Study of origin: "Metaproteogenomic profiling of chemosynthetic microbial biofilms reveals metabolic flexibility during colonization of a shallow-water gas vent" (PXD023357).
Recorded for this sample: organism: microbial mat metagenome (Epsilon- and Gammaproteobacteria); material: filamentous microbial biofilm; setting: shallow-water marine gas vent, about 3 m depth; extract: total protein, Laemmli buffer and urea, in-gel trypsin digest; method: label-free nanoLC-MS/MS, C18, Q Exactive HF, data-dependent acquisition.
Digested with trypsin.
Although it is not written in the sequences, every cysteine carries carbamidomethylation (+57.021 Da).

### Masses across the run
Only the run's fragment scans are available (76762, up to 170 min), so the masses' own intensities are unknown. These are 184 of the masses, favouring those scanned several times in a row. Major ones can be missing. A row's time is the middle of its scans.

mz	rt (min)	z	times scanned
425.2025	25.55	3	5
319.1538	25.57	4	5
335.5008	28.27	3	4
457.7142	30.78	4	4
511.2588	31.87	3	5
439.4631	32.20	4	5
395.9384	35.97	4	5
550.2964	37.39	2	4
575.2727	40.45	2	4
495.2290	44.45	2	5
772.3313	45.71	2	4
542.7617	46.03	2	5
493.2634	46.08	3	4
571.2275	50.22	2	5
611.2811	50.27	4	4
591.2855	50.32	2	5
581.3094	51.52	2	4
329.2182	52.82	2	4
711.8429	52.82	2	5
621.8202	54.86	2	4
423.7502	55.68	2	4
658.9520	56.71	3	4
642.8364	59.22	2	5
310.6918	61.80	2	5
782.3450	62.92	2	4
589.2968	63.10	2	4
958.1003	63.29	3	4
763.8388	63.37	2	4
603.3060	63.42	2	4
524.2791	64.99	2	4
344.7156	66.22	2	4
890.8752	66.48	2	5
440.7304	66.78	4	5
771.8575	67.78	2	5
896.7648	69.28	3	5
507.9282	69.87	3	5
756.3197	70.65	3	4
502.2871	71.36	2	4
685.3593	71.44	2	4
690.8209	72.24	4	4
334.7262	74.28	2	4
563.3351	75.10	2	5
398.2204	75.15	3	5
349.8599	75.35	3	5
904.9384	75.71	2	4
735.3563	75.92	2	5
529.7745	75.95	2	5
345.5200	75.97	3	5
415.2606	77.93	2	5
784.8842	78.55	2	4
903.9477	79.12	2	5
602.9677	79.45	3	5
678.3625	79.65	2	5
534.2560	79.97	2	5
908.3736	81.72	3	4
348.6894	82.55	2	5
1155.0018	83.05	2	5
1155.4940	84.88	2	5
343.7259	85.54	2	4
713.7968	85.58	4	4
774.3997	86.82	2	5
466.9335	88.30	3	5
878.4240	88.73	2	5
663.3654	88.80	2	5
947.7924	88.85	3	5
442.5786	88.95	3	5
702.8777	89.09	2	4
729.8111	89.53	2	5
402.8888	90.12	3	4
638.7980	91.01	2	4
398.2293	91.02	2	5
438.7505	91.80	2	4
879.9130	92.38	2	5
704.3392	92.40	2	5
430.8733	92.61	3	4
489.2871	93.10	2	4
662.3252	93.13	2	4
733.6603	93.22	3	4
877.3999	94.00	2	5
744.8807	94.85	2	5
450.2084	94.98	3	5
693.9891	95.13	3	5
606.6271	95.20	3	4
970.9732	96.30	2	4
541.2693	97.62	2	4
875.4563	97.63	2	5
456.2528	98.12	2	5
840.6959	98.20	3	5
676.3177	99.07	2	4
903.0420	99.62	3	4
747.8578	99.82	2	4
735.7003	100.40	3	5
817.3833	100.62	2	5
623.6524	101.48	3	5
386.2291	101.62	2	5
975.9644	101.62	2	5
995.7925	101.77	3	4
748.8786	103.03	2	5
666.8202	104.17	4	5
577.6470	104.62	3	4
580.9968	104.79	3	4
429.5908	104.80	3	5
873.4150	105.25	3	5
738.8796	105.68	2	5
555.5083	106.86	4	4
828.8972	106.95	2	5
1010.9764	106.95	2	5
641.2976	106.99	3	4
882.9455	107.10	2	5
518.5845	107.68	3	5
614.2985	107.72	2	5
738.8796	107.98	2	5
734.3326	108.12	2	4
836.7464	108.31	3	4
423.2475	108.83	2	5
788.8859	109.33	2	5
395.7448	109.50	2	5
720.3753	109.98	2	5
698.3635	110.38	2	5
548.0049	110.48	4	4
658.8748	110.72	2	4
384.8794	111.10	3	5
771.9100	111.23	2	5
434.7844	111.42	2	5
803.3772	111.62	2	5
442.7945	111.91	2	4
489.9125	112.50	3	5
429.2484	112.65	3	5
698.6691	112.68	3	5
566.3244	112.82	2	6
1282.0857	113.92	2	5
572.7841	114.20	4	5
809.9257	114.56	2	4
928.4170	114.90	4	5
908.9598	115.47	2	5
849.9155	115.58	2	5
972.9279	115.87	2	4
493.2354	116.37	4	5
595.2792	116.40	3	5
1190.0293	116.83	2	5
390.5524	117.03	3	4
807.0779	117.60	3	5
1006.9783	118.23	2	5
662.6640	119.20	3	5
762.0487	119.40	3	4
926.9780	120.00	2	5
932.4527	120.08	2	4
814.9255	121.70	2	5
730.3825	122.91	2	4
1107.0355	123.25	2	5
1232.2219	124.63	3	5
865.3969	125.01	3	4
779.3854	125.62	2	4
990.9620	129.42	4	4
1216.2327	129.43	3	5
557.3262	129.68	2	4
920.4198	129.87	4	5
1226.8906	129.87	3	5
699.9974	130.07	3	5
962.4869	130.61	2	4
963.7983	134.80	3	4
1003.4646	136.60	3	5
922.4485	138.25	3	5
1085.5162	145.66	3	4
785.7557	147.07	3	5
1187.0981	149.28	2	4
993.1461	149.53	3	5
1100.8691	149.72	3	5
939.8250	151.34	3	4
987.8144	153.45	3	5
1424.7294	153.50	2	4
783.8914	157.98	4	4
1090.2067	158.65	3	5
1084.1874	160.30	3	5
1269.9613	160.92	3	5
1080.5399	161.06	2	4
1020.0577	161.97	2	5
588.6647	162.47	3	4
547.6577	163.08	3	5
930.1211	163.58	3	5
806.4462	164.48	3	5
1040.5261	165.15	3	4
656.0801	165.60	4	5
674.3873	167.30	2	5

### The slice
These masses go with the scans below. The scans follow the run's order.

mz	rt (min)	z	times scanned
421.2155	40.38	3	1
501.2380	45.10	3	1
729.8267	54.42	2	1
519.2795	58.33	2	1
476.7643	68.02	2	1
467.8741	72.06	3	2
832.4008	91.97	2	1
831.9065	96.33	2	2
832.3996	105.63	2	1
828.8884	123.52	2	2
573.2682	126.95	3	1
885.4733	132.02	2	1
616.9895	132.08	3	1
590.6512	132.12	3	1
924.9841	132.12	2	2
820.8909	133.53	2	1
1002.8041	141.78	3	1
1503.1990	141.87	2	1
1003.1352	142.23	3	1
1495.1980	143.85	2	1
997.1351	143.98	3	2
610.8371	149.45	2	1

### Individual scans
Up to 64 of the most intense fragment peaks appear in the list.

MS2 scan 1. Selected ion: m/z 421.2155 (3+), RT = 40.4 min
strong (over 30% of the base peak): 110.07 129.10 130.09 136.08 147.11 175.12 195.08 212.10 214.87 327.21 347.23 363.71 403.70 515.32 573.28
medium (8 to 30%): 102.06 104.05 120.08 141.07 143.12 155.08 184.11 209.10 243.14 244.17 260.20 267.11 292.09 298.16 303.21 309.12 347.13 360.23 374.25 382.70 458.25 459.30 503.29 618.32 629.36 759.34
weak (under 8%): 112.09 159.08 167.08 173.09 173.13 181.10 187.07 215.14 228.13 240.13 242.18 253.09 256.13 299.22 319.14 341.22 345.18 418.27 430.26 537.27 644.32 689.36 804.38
Peaks accounted for:
y1 +R: 175.12
y2 +K: 303.21
y3 +A: 374.25
y4 +E: 503.29
y5 +D: 618.32
y6 +A: 689.36
y6²⁺: 345.18
y7 +D: 804.38
b3 +RGL: 327.21
b4 +M: 458.25
b5 +D: 573.28
b6 +A: 644.32
b7 +D: 759.34
y4-H2O²⁺: 243.14
a3: 299.22
a4: 430.26
immonium E: 102.06
immonium M: 104.05
immonium R-NH3: 112.09
Candidate: RGLMDADEAKR
Confidence in the match: 99%

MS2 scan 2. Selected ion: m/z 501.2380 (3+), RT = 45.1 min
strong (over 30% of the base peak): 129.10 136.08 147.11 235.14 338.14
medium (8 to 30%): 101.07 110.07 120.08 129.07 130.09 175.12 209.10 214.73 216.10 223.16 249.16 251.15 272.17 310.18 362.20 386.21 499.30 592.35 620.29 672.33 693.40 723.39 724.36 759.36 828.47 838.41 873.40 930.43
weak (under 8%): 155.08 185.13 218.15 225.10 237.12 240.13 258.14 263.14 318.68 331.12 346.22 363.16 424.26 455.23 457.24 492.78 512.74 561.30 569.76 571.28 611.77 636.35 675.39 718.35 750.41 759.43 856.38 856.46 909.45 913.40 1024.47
Peaks accounted for:
y1 +R: 175.12
y2 +P: 272.17
y3 +N: 386.21
y4 +I: 499.30
y5 +H: 636.35
y5²⁺: 318.68
y6 +S: 723.39
y6²⁺: 362.20
y7 +D: 838.41
y8 +A: 909.45
y8²⁺: 455.23
y9 +D: 1024.47
y9²⁺: 512.74
y10²⁺ +N: 569.76
y11²⁺ +T: 620.29
b2 +VY: 263.14
y11-NH3²⁺: 611.77
a2: 235.14
internal TND: 331.12
immonium H: 110.07
immonium Y: 136.08
Candidate: VYTNDADSHINPR
Confidence in the match: 99%

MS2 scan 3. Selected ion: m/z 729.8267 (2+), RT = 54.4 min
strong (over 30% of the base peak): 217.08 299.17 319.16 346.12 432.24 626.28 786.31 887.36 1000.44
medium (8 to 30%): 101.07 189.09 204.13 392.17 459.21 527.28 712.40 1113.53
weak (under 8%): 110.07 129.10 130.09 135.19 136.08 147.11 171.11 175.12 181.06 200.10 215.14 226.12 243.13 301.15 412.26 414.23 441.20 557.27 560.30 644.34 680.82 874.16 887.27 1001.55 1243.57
Peaks accounted for:
y1 +R: 175.12
y3 +CG: 392.17
y5 +PH: 626.28
y6 +C: 786.31
y7 +T: 887.36
y8 +L: 1000.44
y9 +L: 1113.53
y9²⁺: 557.27
b2 +SE: 217.08
b3 +E: 346.12
b4 +L: 459.21
b4-H2O: 441.20
a2: 189.09
internal LT: 215.14
internal EL: 243.13
immonium H: 110.07
Candidate: SEELLTCPHCGR
Confidence in the match: 99%

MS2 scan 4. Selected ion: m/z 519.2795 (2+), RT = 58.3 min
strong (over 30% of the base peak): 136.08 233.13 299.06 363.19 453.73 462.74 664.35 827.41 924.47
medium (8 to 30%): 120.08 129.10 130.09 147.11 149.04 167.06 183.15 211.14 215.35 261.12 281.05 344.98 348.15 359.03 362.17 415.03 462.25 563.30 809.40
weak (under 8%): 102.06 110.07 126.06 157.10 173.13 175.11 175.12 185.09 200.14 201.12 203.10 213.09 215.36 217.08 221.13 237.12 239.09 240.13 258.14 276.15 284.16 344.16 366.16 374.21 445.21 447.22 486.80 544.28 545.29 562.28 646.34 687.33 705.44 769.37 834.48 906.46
Peaks accounted for:
y1 +K: 147.11
y2 +E: 276.15
y3 +S: 363.19
y4 +V: 462.25
y5 +T: 563.30
y6 +T: 664.35
y7 +Y: 827.41
y8 +P: 924.47
y8²⁺: 462.74
b2 +LP: 211.14
b3 +Y: 374.21
y1-H2O: 129.10
y1-NH3: 130.09
y2-H2O: 258.14
y5-H2O: 545.29
y6-H2O: 646.34
y7-H2O: 809.40
y8-H2O: 906.46
y8-H2O²⁺: 453.73
a2: 183.15
internal TV-CO: 173.13
internal TT-CO: 175.11
internal TT-H2O: 185.09
internal TV: 201.12
internal TT: 203.10
internal SE: 217.08
internal PY-CO: 233.13
internal PY: 261.12
internal PYT-H2O: 344.16
internal YTT-H2O: 348.15
internal PYT: 362.17
internal YTT: 366.16
internal PYTTV: 562.28
immonium E: 102.06
immonium Y: 136.08
Candidate: LPYTTVSEK
Confidence in the match: 99%

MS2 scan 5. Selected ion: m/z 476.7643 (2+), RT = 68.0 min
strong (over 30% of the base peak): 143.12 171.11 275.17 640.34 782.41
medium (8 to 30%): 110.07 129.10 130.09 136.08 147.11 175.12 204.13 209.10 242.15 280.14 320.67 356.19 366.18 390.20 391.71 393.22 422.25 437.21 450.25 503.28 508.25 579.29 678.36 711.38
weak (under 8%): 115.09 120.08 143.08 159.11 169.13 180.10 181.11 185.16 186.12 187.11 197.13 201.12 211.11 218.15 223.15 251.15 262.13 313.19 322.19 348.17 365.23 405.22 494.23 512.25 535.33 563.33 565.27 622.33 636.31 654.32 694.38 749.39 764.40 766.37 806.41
Peaks accounted for:
y1 +K: 147.11
y2 +G: 204.13
y3 +A: 275.17
y4 +D: 390.20
y5 +I: 503.28
y6 +H: 640.34
y6²⁺: 320.67
y7 +A: 711.38
y7²⁺: 356.19
y8 +A: 782.41
y8²⁺: 391.71
b2 +GI: 171.11
b3 +A: 242.15
b4 +A: 313.19
b5 +H: 450.25
b6 +I: 563.33
b7 +D: 678.36
b8 +A: 749.39
b9 +G: 806.41
y1-H2O: 129.10
y1-NH3: 130.09
y2-H2O: 186.12
y2-NH3: 187.11
y6-H2O: 622.33
y8-H2O: 764.40
a2: 143.12
a5: 422.25
a6: 535.33
internal AA-CO: 115.09
internal AA: 143.08
internal AH-CO: 181.11
internal AH: 209.10
internal HI-CO: 223.15
internal HI: 251.15
internal AAH: 280.14
internal AHI: 322.19
internal HID: 366.18
internal IAAH: 393.22
internal AHID: 437.21
immonium H: 110.07
Candidate: GIAAHIDAGK
Confidence in the match: 99%

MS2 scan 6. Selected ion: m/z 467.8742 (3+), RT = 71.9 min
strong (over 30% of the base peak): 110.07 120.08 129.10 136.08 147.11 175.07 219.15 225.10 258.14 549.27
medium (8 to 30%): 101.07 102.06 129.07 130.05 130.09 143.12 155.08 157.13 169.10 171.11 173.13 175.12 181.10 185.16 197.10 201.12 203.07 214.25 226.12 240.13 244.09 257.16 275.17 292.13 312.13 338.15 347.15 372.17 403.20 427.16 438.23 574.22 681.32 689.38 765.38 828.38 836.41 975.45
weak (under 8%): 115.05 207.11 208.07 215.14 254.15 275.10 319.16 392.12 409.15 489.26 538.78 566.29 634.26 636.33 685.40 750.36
Peaks accounted for:
y1 +K: 147.11
y2 +Q: 275.17
y3 +Y: 438.23
y4 +Q: 566.29
y5 +D: 681.32
y6 +F: 828.38
y7 +F: 975.45
b2 +DS: 203.07
b4 +SH: 427.16
b5 +F: 574.22
y1-H2O: 129.10
y1-NH3: 130.09
y2-H2O: 257.16
y2-NH3: 258.14
y4-NH3: 549.27
b4-H2O: 409.15
a2: 175.07
internal SH-CO: 197.10
internal SH: 225.10
internal DQ: 244.09
internal QY: 292.13
internal SSH: 312.13
internal SHF: 372.17
immonium Q: 101.07
immonium H: 110.07
immonium F: 120.08
immonium Y: 136.08
Candidate: DSSHFFDQYQK
Confidence in the match: 99%

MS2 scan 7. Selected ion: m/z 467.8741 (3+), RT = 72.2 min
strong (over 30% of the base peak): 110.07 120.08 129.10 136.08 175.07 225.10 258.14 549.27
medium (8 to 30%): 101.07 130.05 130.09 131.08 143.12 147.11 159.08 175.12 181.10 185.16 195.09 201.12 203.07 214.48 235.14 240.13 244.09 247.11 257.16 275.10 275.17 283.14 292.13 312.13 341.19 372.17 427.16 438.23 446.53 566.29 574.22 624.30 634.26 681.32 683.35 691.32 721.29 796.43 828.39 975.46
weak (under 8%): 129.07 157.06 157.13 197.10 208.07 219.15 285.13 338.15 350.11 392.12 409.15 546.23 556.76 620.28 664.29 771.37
The same precursor as scan 6 and at about the same time. Recurring here: scan 6's b5, y1, y2, y3, y4, y5, y6 and y7.
Peaks accounted for:
y1 +K: 147.11
y2 +Q: 275.17
y3 +Y: 438.23
y4 +Q: 566.29
y5 +D: 681.32
y6 +F: 828.39
y7 +F: 975.46
y8²⁺ +H: 556.76
b2 +DS: 203.07
b4 +SH: 427.16
b5 +F: 574.22
b6 +F: 721.29
y1-H2O: 129.10
y1-NH3: 130.09
y2-H2O: 257.16
y2-NH3: 258.14
y4-NH3: 549.27
y5-NH3: 664.29
b4-H2O: 409.15
a2: 175.07
a5: 546.23
internal SH-CO: 197.10
internal SH: 225.10
internal DQ: 244.09
internal HF: 285.13
internal QY: 292.13
internal SSH: 312.13
internal SHF: 372.17
immonium Q: 101.07
immonium H: 110.07
immonium F: 120.08
immonium Y: 136.08
Candidate: DSSHFFDQYQK
Confidence in the match: 99%

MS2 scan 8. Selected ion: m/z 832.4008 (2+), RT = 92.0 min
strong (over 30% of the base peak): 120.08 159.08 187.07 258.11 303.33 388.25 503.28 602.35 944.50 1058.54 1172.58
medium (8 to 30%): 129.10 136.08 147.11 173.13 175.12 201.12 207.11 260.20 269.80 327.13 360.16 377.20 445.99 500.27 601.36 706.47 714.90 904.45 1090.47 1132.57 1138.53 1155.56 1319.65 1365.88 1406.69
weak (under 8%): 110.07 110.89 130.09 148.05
Peaks accounted for:
y1 +K: 147.11
y2 +L: 260.20
y4 +GA: 388.25
y5 +N(deam): 503.28
y6 +V: 602.35
y9 +IND: 944.50
y10 +N: 1058.54
y11 +N: 1172.58
y12 +F: 1319.65
y13 +S: 1406.69
b2 +GE: 187.07
b3 +A: 258.11
y1-H2O: 129.10
y1-NH3: 130.09
y11-NH3: 1155.56
b4-H2O: 327.13
a2: 159.08
immonium F: 120.08
Candidate: GEASFNNINDVN(deam)GALK
Confidence in the match: 99%

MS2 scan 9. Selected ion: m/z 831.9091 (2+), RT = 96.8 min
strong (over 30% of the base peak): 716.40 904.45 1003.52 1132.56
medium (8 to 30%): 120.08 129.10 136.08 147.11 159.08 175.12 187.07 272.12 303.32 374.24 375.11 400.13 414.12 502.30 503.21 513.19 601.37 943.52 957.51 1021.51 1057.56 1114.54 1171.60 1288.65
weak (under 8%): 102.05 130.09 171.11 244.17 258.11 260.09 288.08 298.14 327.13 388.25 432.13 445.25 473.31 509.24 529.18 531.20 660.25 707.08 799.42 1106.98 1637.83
Relative to scan 8, the neutral mass is about 0.98 Da lighter. The peaks in common include scan 8's b2, b3, y1 and y4. Moved by the same mass: that scan's y5 to 502.30, y6 to 601.37, y9 to 943.52, y10 to 1057.56, y11 to 1171.60.
Peaks accounted for:
y1 +K: 147.11
y4 +GAL: 388.25
y5 +N: 502.30
y6 +V: 601.37
y7 +D: 716.40
y9 +IN: 943.52
y10 +N: 1057.56
y11 +N: 1171.60
b2 +GE: 187.07
b3 +A: 258.11
y1-H2O: 129.10
y1-NH3: 130.09
b4-H2O: 327.13
a2: 159.08
immonium E: 102.05
immonium F: 120.08
Candidate: GEASFNNINDVNGALK
Confidence in the match: 99%

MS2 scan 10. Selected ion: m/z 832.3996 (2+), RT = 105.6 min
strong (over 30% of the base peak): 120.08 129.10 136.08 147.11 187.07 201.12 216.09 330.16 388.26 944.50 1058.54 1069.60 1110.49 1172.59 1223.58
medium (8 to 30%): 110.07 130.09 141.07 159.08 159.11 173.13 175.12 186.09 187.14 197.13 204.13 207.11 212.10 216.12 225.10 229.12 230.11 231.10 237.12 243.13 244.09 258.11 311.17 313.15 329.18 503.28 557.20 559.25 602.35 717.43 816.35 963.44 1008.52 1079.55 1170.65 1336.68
Same precursor as scan 8, but 14 min later. The peaks in common include scan 8's b3, y1, y4, y5, y6, y9, y10 and y11.
Peaks accounted for:
y1 +K: 147.11
y4 +GAL: 388.26
y5 +N(deam): 503.28
y6 +V: 602.35
y9 +IND: 944.50
y10 +N: 1058.54
y11 +N: 1172.59
b2 +GE: 187.07
b3 +A: 258.11
y1-H2O: 129.10
y1-NH3: 130.09
b8-NH3: 816.35
a2: 159.08
a3: 230.11
internal N(deam)GA: 244.09
immonium F: 120.08
Candidate: GEASFNNINDVN(deam)GALK
Confidence in the match: 99%

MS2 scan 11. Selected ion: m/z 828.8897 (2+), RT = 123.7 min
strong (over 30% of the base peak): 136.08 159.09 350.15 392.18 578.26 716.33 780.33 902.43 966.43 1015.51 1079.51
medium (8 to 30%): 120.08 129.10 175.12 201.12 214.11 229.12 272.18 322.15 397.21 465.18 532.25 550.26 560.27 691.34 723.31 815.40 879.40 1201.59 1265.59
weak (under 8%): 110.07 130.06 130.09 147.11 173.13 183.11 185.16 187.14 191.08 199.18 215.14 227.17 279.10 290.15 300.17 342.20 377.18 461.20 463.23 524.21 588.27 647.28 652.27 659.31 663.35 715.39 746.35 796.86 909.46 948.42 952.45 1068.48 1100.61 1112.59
Peaks accounted for:
y1 +R: 175.12
y2 +D: 290.15
y3 +S: 377.18
y4 +M(ox): 524.21
y5 +Q: 652.27
y6 +A: 723.31
y7 +G: 780.33
y8 +V: 879.40
y9 +S: 966.43
y10 +I: 1079.51
y11 +W: 1265.59
b2 +LD: 229.12
b3 +Y: 392.18
b4 +W: 578.26
b5 +I: 691.34
y5-CH4SO: 588.27
y6-CH4SO: 659.31
y7-CH4SO: 716.33
y8-CH4SO: 815.40
y9-CH4SO: 902.43
y9-H2O: 948.42
y10-CH4SO: 1015.51
y11-CH4SO: 1201.59
a2: 201.12
a4: 550.26
a5: 663.35
internal WI-CO: 272.18
internal DY: 279.10
internal WI: 300.17
internal YW-CO: 322.15
internal YW: 350.15
internal YWI: 463.23
internal DYW: 465.18
immonium Y: 136.08
immonium W: 159.09
Candidate: LDYWISVGAQM(ox)SDR
Confidence in the match: 99%

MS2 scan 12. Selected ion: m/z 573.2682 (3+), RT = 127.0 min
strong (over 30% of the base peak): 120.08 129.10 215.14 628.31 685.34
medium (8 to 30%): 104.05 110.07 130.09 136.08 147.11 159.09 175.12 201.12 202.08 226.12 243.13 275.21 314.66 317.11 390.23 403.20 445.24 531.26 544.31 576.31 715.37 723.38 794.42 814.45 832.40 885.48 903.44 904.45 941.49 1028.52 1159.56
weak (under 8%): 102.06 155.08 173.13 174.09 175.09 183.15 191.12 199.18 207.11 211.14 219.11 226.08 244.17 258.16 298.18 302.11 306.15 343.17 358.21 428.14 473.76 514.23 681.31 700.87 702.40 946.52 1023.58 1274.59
Peaks accounted for: none
Candidate: not identified

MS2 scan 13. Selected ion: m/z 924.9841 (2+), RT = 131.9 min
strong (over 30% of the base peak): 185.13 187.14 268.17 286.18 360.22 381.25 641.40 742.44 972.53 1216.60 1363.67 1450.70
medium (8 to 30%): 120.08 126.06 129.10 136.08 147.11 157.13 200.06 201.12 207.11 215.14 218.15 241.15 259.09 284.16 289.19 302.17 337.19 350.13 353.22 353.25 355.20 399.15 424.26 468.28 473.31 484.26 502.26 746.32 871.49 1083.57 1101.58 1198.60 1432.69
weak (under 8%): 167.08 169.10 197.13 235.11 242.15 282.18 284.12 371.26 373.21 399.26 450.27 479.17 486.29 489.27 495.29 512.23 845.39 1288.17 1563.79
Peaks accounted for:
y1 +K: 147.11
y2 +A: 218.15
y3 +A: 289.19
y4 +A: 360.22
y5 +L: 473.31
y7 +PA: 641.40
y8 +T: 742.44
y9 +E: 871.49
y10 +T: 972.53
y11 +E: 1101.58
y12 +D: 1216.60
y13 +F: 1363.67
y14 +S: 1450.70
y15 +I: 1563.79
b2 +AL: 185.13
b3 +T: 286.18
b4 +I: 399.26
b5 +S: 486.29
y1-H2O: 129.10
y2-NH3: 201.12
y11-H2O: 1083.57
y12-H2O: 1198.60
y14-H2O: 1432.69
b3-H2O: 268.17
b4-H2O: 381.25
b5-H2O: 468.28
a2: 157.13
a4: 371.26
internal PA: 169.10
internal LT-CO: 187.14
internal LT-H2O: 197.13
internal SF-CO: 207.11
internal LT: 215.14
internal SF: 235.11
internal PAL: 282.18
internal TIS-H2O: 284.16
internal TIS: 302.17
internal SFD: 350.13
internal PALA: 353.22
internal PALAA: 424.26
internal SFDE: 479.17
internal PALAAA: 495.29
immonium F: 120.08
Candidate: ALTISFDETETPALAAAK
Confidence in the match: 99%

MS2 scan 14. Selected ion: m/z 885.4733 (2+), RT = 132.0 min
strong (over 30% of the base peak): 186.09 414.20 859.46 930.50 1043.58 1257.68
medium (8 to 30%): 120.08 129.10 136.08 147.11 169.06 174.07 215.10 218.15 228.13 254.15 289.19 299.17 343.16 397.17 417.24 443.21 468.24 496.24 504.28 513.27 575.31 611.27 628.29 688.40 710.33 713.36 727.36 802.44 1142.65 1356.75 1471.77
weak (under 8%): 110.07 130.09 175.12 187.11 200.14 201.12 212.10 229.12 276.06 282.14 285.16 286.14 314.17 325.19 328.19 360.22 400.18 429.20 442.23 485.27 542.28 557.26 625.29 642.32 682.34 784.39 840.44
Peaks accounted for:
y1 +K: 147.11
y2 +A: 218.15
y3 +A: 289.19
y4 +A: 360.22
y5 +G: 417.24
y6 +S: 504.28
y7 +A: 575.31
y8 +I: 688.40
y9 +N: 802.44
y10 +G: 859.46
y11 +A: 930.50
y12 +I: 1043.58
y13 +V: 1142.65
y14 +D: 1257.68
y15 +V: 1356.75
y16 +D: 1471.77
b2 +AN: 186.09
b3 +L: 299.17
b4 +D: 414.20
b5 +V: 513.27
b6 +D: 628.29
b7 +V: 727.36
b8 +I: 840.44
y1-H2O: 129.10
y1-NH3: 130.09
y2-H2O: 200.14
y2-NH3: 201.12
b2-NH3: 169.06
b3-NH3: 282.14
b4-NH3: 397.17
b5-NH3: 496.24
b6-NH3: 611.27
b7-NH3: 710.33
a5: 485.27
internal DV-CO: 187.11
internal DV: 215.10
internal NL: 228.13
internal LD: 229.12
internal GNI: 285.16
internal VDV: 314.17
internal LDV: 328.19
internal NLD: 343.16
internal NLDV: 442.23
internal LDVD: 443.21
Candidate: ANLDVDVIAGNIASGAAAK
Confidence in the match: 99%

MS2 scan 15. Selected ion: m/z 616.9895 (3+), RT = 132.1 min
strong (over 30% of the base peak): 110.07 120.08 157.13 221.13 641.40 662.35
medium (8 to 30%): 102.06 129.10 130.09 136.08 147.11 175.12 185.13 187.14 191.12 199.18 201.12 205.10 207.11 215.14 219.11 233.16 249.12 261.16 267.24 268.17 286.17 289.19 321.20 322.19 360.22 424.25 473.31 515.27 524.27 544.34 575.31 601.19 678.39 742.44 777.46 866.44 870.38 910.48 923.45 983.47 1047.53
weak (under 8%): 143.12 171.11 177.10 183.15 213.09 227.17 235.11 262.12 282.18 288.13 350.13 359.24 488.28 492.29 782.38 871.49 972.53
The same neutral mass as scan 13, in a different charge state and at about the same time. Shared peaks include that scan's y1, y3, y4, y5, y7, y8, y9 and y10.
Peaks accounted for:
y1 +K: 147.11
y3 +AA: 289.19
y4 +A: 360.22
y5 +L: 473.31
y6 +A: 544.34
y7 +P: 641.40
y7²⁺: 321.20
y8 +T: 742.44
y9 +E: 871.49
y10 +T: 972.53
b2 +AL: 185.13
b3 +T: 286.17
y1-H2O: 129.10
y1-NH3: 130.09
y2-NH3: 201.12
b3-H2O: 268.17
a2: 157.13
internal PAL: 282.18
internal SFD: 350.13
internal PALAA: 424.25
immonium E: 102.06
immonium F: 120.08
Candidate: ALTISFDETETPALAAAK
Confidence in the match: 99%

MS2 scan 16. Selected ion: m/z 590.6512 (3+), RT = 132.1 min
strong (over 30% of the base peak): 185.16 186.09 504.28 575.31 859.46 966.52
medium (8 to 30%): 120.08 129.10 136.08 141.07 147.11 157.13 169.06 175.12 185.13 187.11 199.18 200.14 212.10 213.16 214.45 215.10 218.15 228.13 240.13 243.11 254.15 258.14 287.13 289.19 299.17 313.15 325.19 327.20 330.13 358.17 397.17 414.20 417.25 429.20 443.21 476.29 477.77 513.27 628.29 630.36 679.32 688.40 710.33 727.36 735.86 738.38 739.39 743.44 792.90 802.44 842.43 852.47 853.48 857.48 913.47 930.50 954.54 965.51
The same neutral mass as scan 14, at another charge and at about the same time. Shared peaks include scan 14's y3, y5, y6, y7, y8, y9, y10 and y11.
Peaks accounted for:
y1 +K: 147.11
y2 +A: 218.15
y3 +A: 289.19
y5 +GA: 417.25
y6 +S: 504.28
y7 +A: 575.31
y8 +I: 688.40
y9 +N: 802.44
y10 +G: 859.46
y11 +A: 930.50
b2 +AN: 186.09
b3 +L: 299.17
b4 +D: 414.20
b5 +V: 513.27
b6 +D: 628.29
b7 +V: 727.36
y1-H2O: 129.10
y2-H2O: 200.14
y10-NH3: 842.43
y11-NH3: 913.47
b2-NH3: 169.06
b4-NH3: 397.17
b7-NH3: 710.33
internal IA-CO: 157.13
internal IA: 185.13
internal VI-CO: 185.16
internal DV-CO: 187.11
internal VI: 213.16
internal DV: 215.10
internal NL: 228.13
internal AGN: 243.11
internal ASGA: 287.13
internal DVD: 330.13
internal DVDV: 429.20
internal LDVD: 443.21
Candidate: ANLDVDVIAGNIASGAAAK
Confidence in the match: 99%

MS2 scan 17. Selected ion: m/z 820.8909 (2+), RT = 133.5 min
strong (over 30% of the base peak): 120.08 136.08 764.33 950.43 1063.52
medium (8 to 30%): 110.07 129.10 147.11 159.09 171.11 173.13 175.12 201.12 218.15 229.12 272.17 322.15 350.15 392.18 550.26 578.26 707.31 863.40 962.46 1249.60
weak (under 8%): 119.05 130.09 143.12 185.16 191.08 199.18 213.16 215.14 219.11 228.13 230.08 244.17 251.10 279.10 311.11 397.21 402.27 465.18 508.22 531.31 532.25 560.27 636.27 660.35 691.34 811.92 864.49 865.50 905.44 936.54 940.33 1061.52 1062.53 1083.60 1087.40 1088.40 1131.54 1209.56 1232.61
Compared with scan 11, this peptide measures about 16.00 Da lighter. The peaks in common include scan 11's b2, b3, b4, b5 and y1. Shifted by that mass: that scan's y4 to 508.22, y5 to 636.27, y6 to 707.31, y7 to 764.33, y8 to 863.40.
Peaks accounted for:
y1 +R: 175.12
y4 +MSD: 508.22
y5 +Q: 636.27
y6 +A: 707.31
y7 +G: 764.33
y8 +V: 863.40
y9 +S: 950.43
y10 +I: 1063.52
y11 +W: 1249.60
b2 +LD: 229.12
b3 +Y: 392.18
b4 +W: 578.26
b5 +I: 691.34
a2: 201.12
a4: 550.26
internal VGA: 228.13
internal DY-CO: 251.10
internal DY: 279.10
internal YW-CO: 322.15
internal YW: 350.15
internal DYW: 465.18
immonium Y: 136.08
immonium W: 159.09
Candidate: LDYWISVGAQMSDR
Confidence in the match: 99%

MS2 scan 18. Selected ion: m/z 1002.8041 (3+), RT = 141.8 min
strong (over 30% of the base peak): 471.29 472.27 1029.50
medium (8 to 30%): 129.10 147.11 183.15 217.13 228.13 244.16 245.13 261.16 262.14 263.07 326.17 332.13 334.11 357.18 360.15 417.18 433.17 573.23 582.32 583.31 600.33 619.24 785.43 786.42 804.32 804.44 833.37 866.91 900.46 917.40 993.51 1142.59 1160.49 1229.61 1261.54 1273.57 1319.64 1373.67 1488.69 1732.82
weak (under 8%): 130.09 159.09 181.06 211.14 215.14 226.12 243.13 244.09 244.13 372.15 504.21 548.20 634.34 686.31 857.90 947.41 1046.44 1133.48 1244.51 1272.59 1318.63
Peaks accounted for:
y1 +K: 147.11
y2 +N(deam): 262.14
y4 +PI: 472.27
y5 +Q: 600.33
y6 +W: 786.42
y7 +N: 900.46
y8 +E: 1029.50
y9 +I: 1142.59
y10 +S: 1229.61
y12 +GS: 1373.67
y13 +D: 1488.69
y15 +PF: 1732.82
y15²⁺: 866.91
b2 +M(ox)D: 263.07
b3 +A: 334.11
b4 +V: 433.17
b5 +D: 548.20
b6 +A: 619.24
b8 +GQ: 804.32
b9 +I: 917.40
b10 +E: 1046.44
b12 +GG: 1160.49
b13 +L: 1273.57
y1-H2O: 129.10
y1-NH3: 130.09
y2-H2O: 244.13
y5-NH3: 583.31
y15-H2O²⁺: 857.90
internal LP-CO: 183.15
internal LP: 211.14
internal IE-CO: 215.14
internal PF-CO: 217.13
internal QP: 226.12
internal GGL: 228.13
internal IE: 243.13
internal EN: 244.09
internal PF: 245.13
internal PIN(deam): 326.17
internal IEN: 357.18
internal PFD: 360.15
internal DAGQ: 372.15
internal PFDG: 417.18
internal PFDGS: 504.21
immonium W: 159.09
Candidate: M(ox)DAVDAGQIEGGLPFDGSSIENWQPIN(deam)K selected as M+1
Confidence in the match: 85%
Alternative assignments: anything else (prob. 15%)

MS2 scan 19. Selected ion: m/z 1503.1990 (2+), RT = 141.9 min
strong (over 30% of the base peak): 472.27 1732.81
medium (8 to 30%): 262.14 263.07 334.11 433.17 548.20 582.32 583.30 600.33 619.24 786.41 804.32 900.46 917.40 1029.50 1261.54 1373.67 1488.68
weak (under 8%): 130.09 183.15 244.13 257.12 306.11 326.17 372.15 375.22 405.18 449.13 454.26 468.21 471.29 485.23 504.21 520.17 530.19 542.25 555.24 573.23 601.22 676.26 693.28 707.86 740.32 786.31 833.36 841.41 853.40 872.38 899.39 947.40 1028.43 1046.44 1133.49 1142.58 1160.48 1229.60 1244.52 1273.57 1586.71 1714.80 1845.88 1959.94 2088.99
Peaks accounted for:
y2 +N(deam)K: 262.14
y3 +I: 375.22
y4 +P: 472.27
y5 +Q: 600.33
y6 +W: 786.41
y7 +N: 900.46
y8 +E: 1029.50
y9 +I: 1142.58
y10 +S: 1229.60
y12 +GS: 1373.67
y13 +D: 1488.68
y15 +PF: 1732.81
y16 +L: 1845.88
y18 +GG: 1959.94
y19 +E: 2088.99
b2 +M(ox)D: 263.07
b3 +A: 334.11
b4 +V: 433.17
b5 +D: 548.20
b6 +A: 619.24
b7 +G: 676.26
b8 +Q: 804.32
b9 +I: 917.40
b10 +E: 1046.44
b12 +GG: 1160.48
b13 +L: 1273.57
y1-NH3: 130.09
y2-H2O: 244.13
y4-H2O: 454.26
y5-NH3: 583.30
y15-H2O: 1714.80
b5-H2O: 530.19
b6-CH4SO: 555.24
b6-H2O: 601.22
b8-CH4SO: 740.32
b8-H2O: 786.31
b9-CH4SO: 853.40
b9-H2O: 899.39
b10-H2O: 1028.43
a3: 306.11
a4: 405.18
internal AGQ: 257.12
internal PIN(deam): 326.17
internal DAGQ: 372.15
internal PFDGS: 504.21
Candidate: M(ox)DAVDAGQIEGGLPFDGSSIENWQPIN(deam)K
Confidence in the match: 99%

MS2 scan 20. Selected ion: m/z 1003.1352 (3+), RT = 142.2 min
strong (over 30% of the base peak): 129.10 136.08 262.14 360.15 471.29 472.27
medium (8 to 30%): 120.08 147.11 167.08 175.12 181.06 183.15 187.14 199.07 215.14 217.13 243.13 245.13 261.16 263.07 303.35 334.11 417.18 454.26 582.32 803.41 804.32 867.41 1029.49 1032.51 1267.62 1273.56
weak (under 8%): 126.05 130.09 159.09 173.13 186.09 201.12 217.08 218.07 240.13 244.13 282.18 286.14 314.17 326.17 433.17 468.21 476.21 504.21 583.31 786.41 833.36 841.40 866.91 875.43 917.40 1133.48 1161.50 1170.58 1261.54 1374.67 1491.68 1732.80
Peaks accounted for:
y1 +K: 147.11
y2 +N(deam): 262.14
y4 +PI: 472.27
y6 +WQ: 786.41
y8 +EN: 1029.49
y15: 1732.80
y15²⁺: 866.91
b2 +M(ox)D: 263.07
b3 +A: 334.11
b4 +V: 433.17
b8: 804.32
b9 +I: 917.40
b13: 1273.56
y1-H2O: 129.10
y1-NH3: 130.09
y2-H2O: 244.13
y4-H2O: 454.26
y5-NH3: 583.31
b2-CH4SO: 199.07
internal DAV: 286.14
internal PIN(deam): 326.17
internal PFD: 360.15
internal PFDG: 417.18
internal PFDGS: 504.21
immonium F: 120.08
immonium W: 159.09
y15²⁺ 13C: 867.41
Candidate: M(ox)DAVDAGQIEGGLPFDGSSIENWQPIN(deam)K selected as M+2
Confidence in the match: 80%
Alternative assignments: M(ox)DAVDAGQIEGGLPFDGSSIENWQ(deam)PINK selected as M+2 (prob. 5%)

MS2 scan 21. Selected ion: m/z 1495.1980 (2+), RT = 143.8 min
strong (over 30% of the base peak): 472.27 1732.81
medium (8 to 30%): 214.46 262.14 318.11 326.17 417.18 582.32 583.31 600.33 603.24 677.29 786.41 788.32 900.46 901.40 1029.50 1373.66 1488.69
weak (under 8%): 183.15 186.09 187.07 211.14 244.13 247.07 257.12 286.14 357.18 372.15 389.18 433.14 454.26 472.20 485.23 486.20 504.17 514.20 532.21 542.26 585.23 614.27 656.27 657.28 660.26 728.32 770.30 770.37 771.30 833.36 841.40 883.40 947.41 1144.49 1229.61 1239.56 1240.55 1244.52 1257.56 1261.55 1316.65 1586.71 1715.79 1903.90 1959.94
Relative to scan 19, this peptide measures about 16.00 Da lighter. Shared peaks include that scan's y6, y7, y8, y10, y12, y13, y15 and y18. Moved by the same mass: scan 19's b2 to 247.07, b3 to 318.11, b4 to 417.18, b5 to 532.21, b6 to 603.24.
Peaks accounted for:
y2 +N(deam)K: 262.14
y4 +PI: 472.27
y5 +Q: 600.33
y6 +W: 786.41
y7 +N: 900.46
y8 +E: 1029.50
y10 +SI: 1229.61
y11 +S: 1316.65
y12 +G: 1373.66
y13 +D: 1488.69
y15 +PF: 1732.81
y18 +GGL: 1959.94
b2 +MD: 247.07
b3 +A: 318.11
b4 +V: 417.18
b5 +D: 532.21
b6 +A: 603.24
b7 +G: 660.26
b8 +Q: 788.32
b9 +I: 901.40
b12 +EGG: 1144.49
b13 +L: 1257.56
y2-H2O: 244.13
y4-H2O: 454.26
y5-NH3: 583.31
y15-NH3: 1715.79
b5-H2O: 514.20
b6-H2O: 585.23
b8-NH3: 771.30
b9-H2O: 883.40
b13-H2O: 1239.56
b13-NH3: 1240.55
a4: 389.18
internal LP-CO: 183.15
internal GQ: 186.09
internal DA: 187.07
internal LP: 211.14
internal AGQ: 257.12
internal DAV: 286.14
internal PIN(deam): 326.17
internal IEN: 357.18
internal DAGQ: 372.15
Candidate: MDAVDAGQIEGGLPFDGSSIENWQPIN(deam)K
Confidence in the match: 99%

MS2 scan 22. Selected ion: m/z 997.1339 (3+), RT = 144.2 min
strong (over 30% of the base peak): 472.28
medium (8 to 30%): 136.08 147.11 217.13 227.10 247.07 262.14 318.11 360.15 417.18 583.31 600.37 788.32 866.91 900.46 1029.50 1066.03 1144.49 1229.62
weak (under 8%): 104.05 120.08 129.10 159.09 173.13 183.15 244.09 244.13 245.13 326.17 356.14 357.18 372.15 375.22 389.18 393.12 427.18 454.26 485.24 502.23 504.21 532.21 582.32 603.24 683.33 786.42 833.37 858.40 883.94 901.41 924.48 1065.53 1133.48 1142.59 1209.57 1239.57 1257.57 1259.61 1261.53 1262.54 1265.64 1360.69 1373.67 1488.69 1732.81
The same neutral mass as scan 21, at another charge and at about the same time. Shared peaks include scan 21's y4, y6, y7, y8, y10, y12, y13 and y15.
Peaks accounted for:
y1 +K: 147.11
y2 +N(deam): 262.14
y3 +I: 375.22
y4 +P: 472.28
y6 +WQ: 786.42
y7 +N: 900.46
y8 +E: 1029.50
y9 +I: 1142.59
y10 +S: 1229.62
y12 +GS: 1373.67
y13 +D: 1488.69
y15 +PF: 1732.81
y15²⁺: 866.91
b2 +MD: 247.07
b3 +A: 318.11
b4 +V: 417.18
b5 +D: 532.21
b6 +A: 603.24
b8 +GQ: 788.32
b9 +I: 901.41
b12 +EGG: 1144.49
b13 +L: 1257.57
y1-H2O: 129.10
y2-H2O: 244.13
y4-H2O: 454.26
y5-NH3: 583.31
y15-NH3²⁺: 858.40
b13-H2O: 1239.57
a4: 389.18
a5: 504.21
internal PF-CO: 217.13
internal EN: 244.09
internal PF: 245.13
internal PIN(deam): 326.17
internal IEN: 357.18
internal PFD: 360.15
internal DAGQ: 372.15
immonium M: 104.05
immonium F: 120.08
immonium W: 159.09
Candidate: MDAVDAGQIEGGLPFDGSSIENWQPIN(deam)K
Confidence in the match: 99%

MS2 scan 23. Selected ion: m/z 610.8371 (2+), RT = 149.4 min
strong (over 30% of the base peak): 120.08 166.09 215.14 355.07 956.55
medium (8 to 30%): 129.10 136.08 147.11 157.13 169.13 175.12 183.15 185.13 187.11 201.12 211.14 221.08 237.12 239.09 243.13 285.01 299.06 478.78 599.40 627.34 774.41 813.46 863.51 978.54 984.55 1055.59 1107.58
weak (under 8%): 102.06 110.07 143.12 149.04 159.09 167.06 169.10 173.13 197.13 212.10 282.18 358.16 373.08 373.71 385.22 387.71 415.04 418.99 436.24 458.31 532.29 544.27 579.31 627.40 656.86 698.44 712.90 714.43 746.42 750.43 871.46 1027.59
Peaks accounted for:
y1 +F: 166.09
y2 +A: 237.12
y6: 750.43
y7 +L: 863.51
y8 +D: 978.54
y9 +E: 1107.58
b2 +LE: 243.13
b3 +D: 358.16
b5 +LR: 627.34
b6 +F: 774.41
b6²⁺: 387.71
b7 +P: 871.46
b7²⁺: 436.24
b8 +I: 984.55
b9 +A: 1055.59
a2: 215.14
a6: 746.42
a8: 956.55
a9: 1027.59
internal IA-CO: 157.13
internal PI-CO: 183.15
internal IA: 185.13
internal PI: 211.14
internal PIA: 282.18
internal DLR: 385.22
internal DLRF: 532.29
immonium E: 102.06
immonium F: 120.08
Candidate: LEDLRFPIAF
Confidence in the match: 99%

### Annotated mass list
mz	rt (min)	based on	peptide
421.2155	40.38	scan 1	RGLMDADEAKR
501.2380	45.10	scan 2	VYTNDADSHINPR
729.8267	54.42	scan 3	SEELLTCPHCGR
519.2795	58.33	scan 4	LPYTTVSEK
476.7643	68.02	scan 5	GIAAHIDAGK
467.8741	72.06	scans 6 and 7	DSSHFFDQYQK
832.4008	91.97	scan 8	GEASFNNINDVN(deam)GALK
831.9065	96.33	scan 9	GEASFNNINDVNGALK
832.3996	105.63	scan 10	GEASFNNINDVN(deam)GALK
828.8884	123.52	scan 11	LDYWISVGAQM(ox)SDR
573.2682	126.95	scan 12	unknown
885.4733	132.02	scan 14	ANLDVDVIAGNIASGAAAK
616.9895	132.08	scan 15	ALTISFDETETPALAAAK
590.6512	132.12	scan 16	ANLDVDVIAGNIASGAAAK
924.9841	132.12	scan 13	ALTISFDETETPALAAAK
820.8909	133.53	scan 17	LDYWISVGAQMSDR
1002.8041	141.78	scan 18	M(ox)DAVDAGQIEGGLPFDGSSIENWQPIN(deam)K selected as M+1
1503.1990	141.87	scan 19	M(ox)DAVDAGQIEGGLPFDGSSIENWQPIN(deam)K
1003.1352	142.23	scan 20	M(ox)DAVDAGQIEGGLPFDGSSIENWQPIN(deam)K selected as M+2 (uncertain)
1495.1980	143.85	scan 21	MDAVDAGQIEGGLPFDGSSIENWQPIN(deam)K
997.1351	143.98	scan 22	MDAVDAGQIEGGLPFDGSSIENWQPIN(deam)K
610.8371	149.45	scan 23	LEDLRFPIAF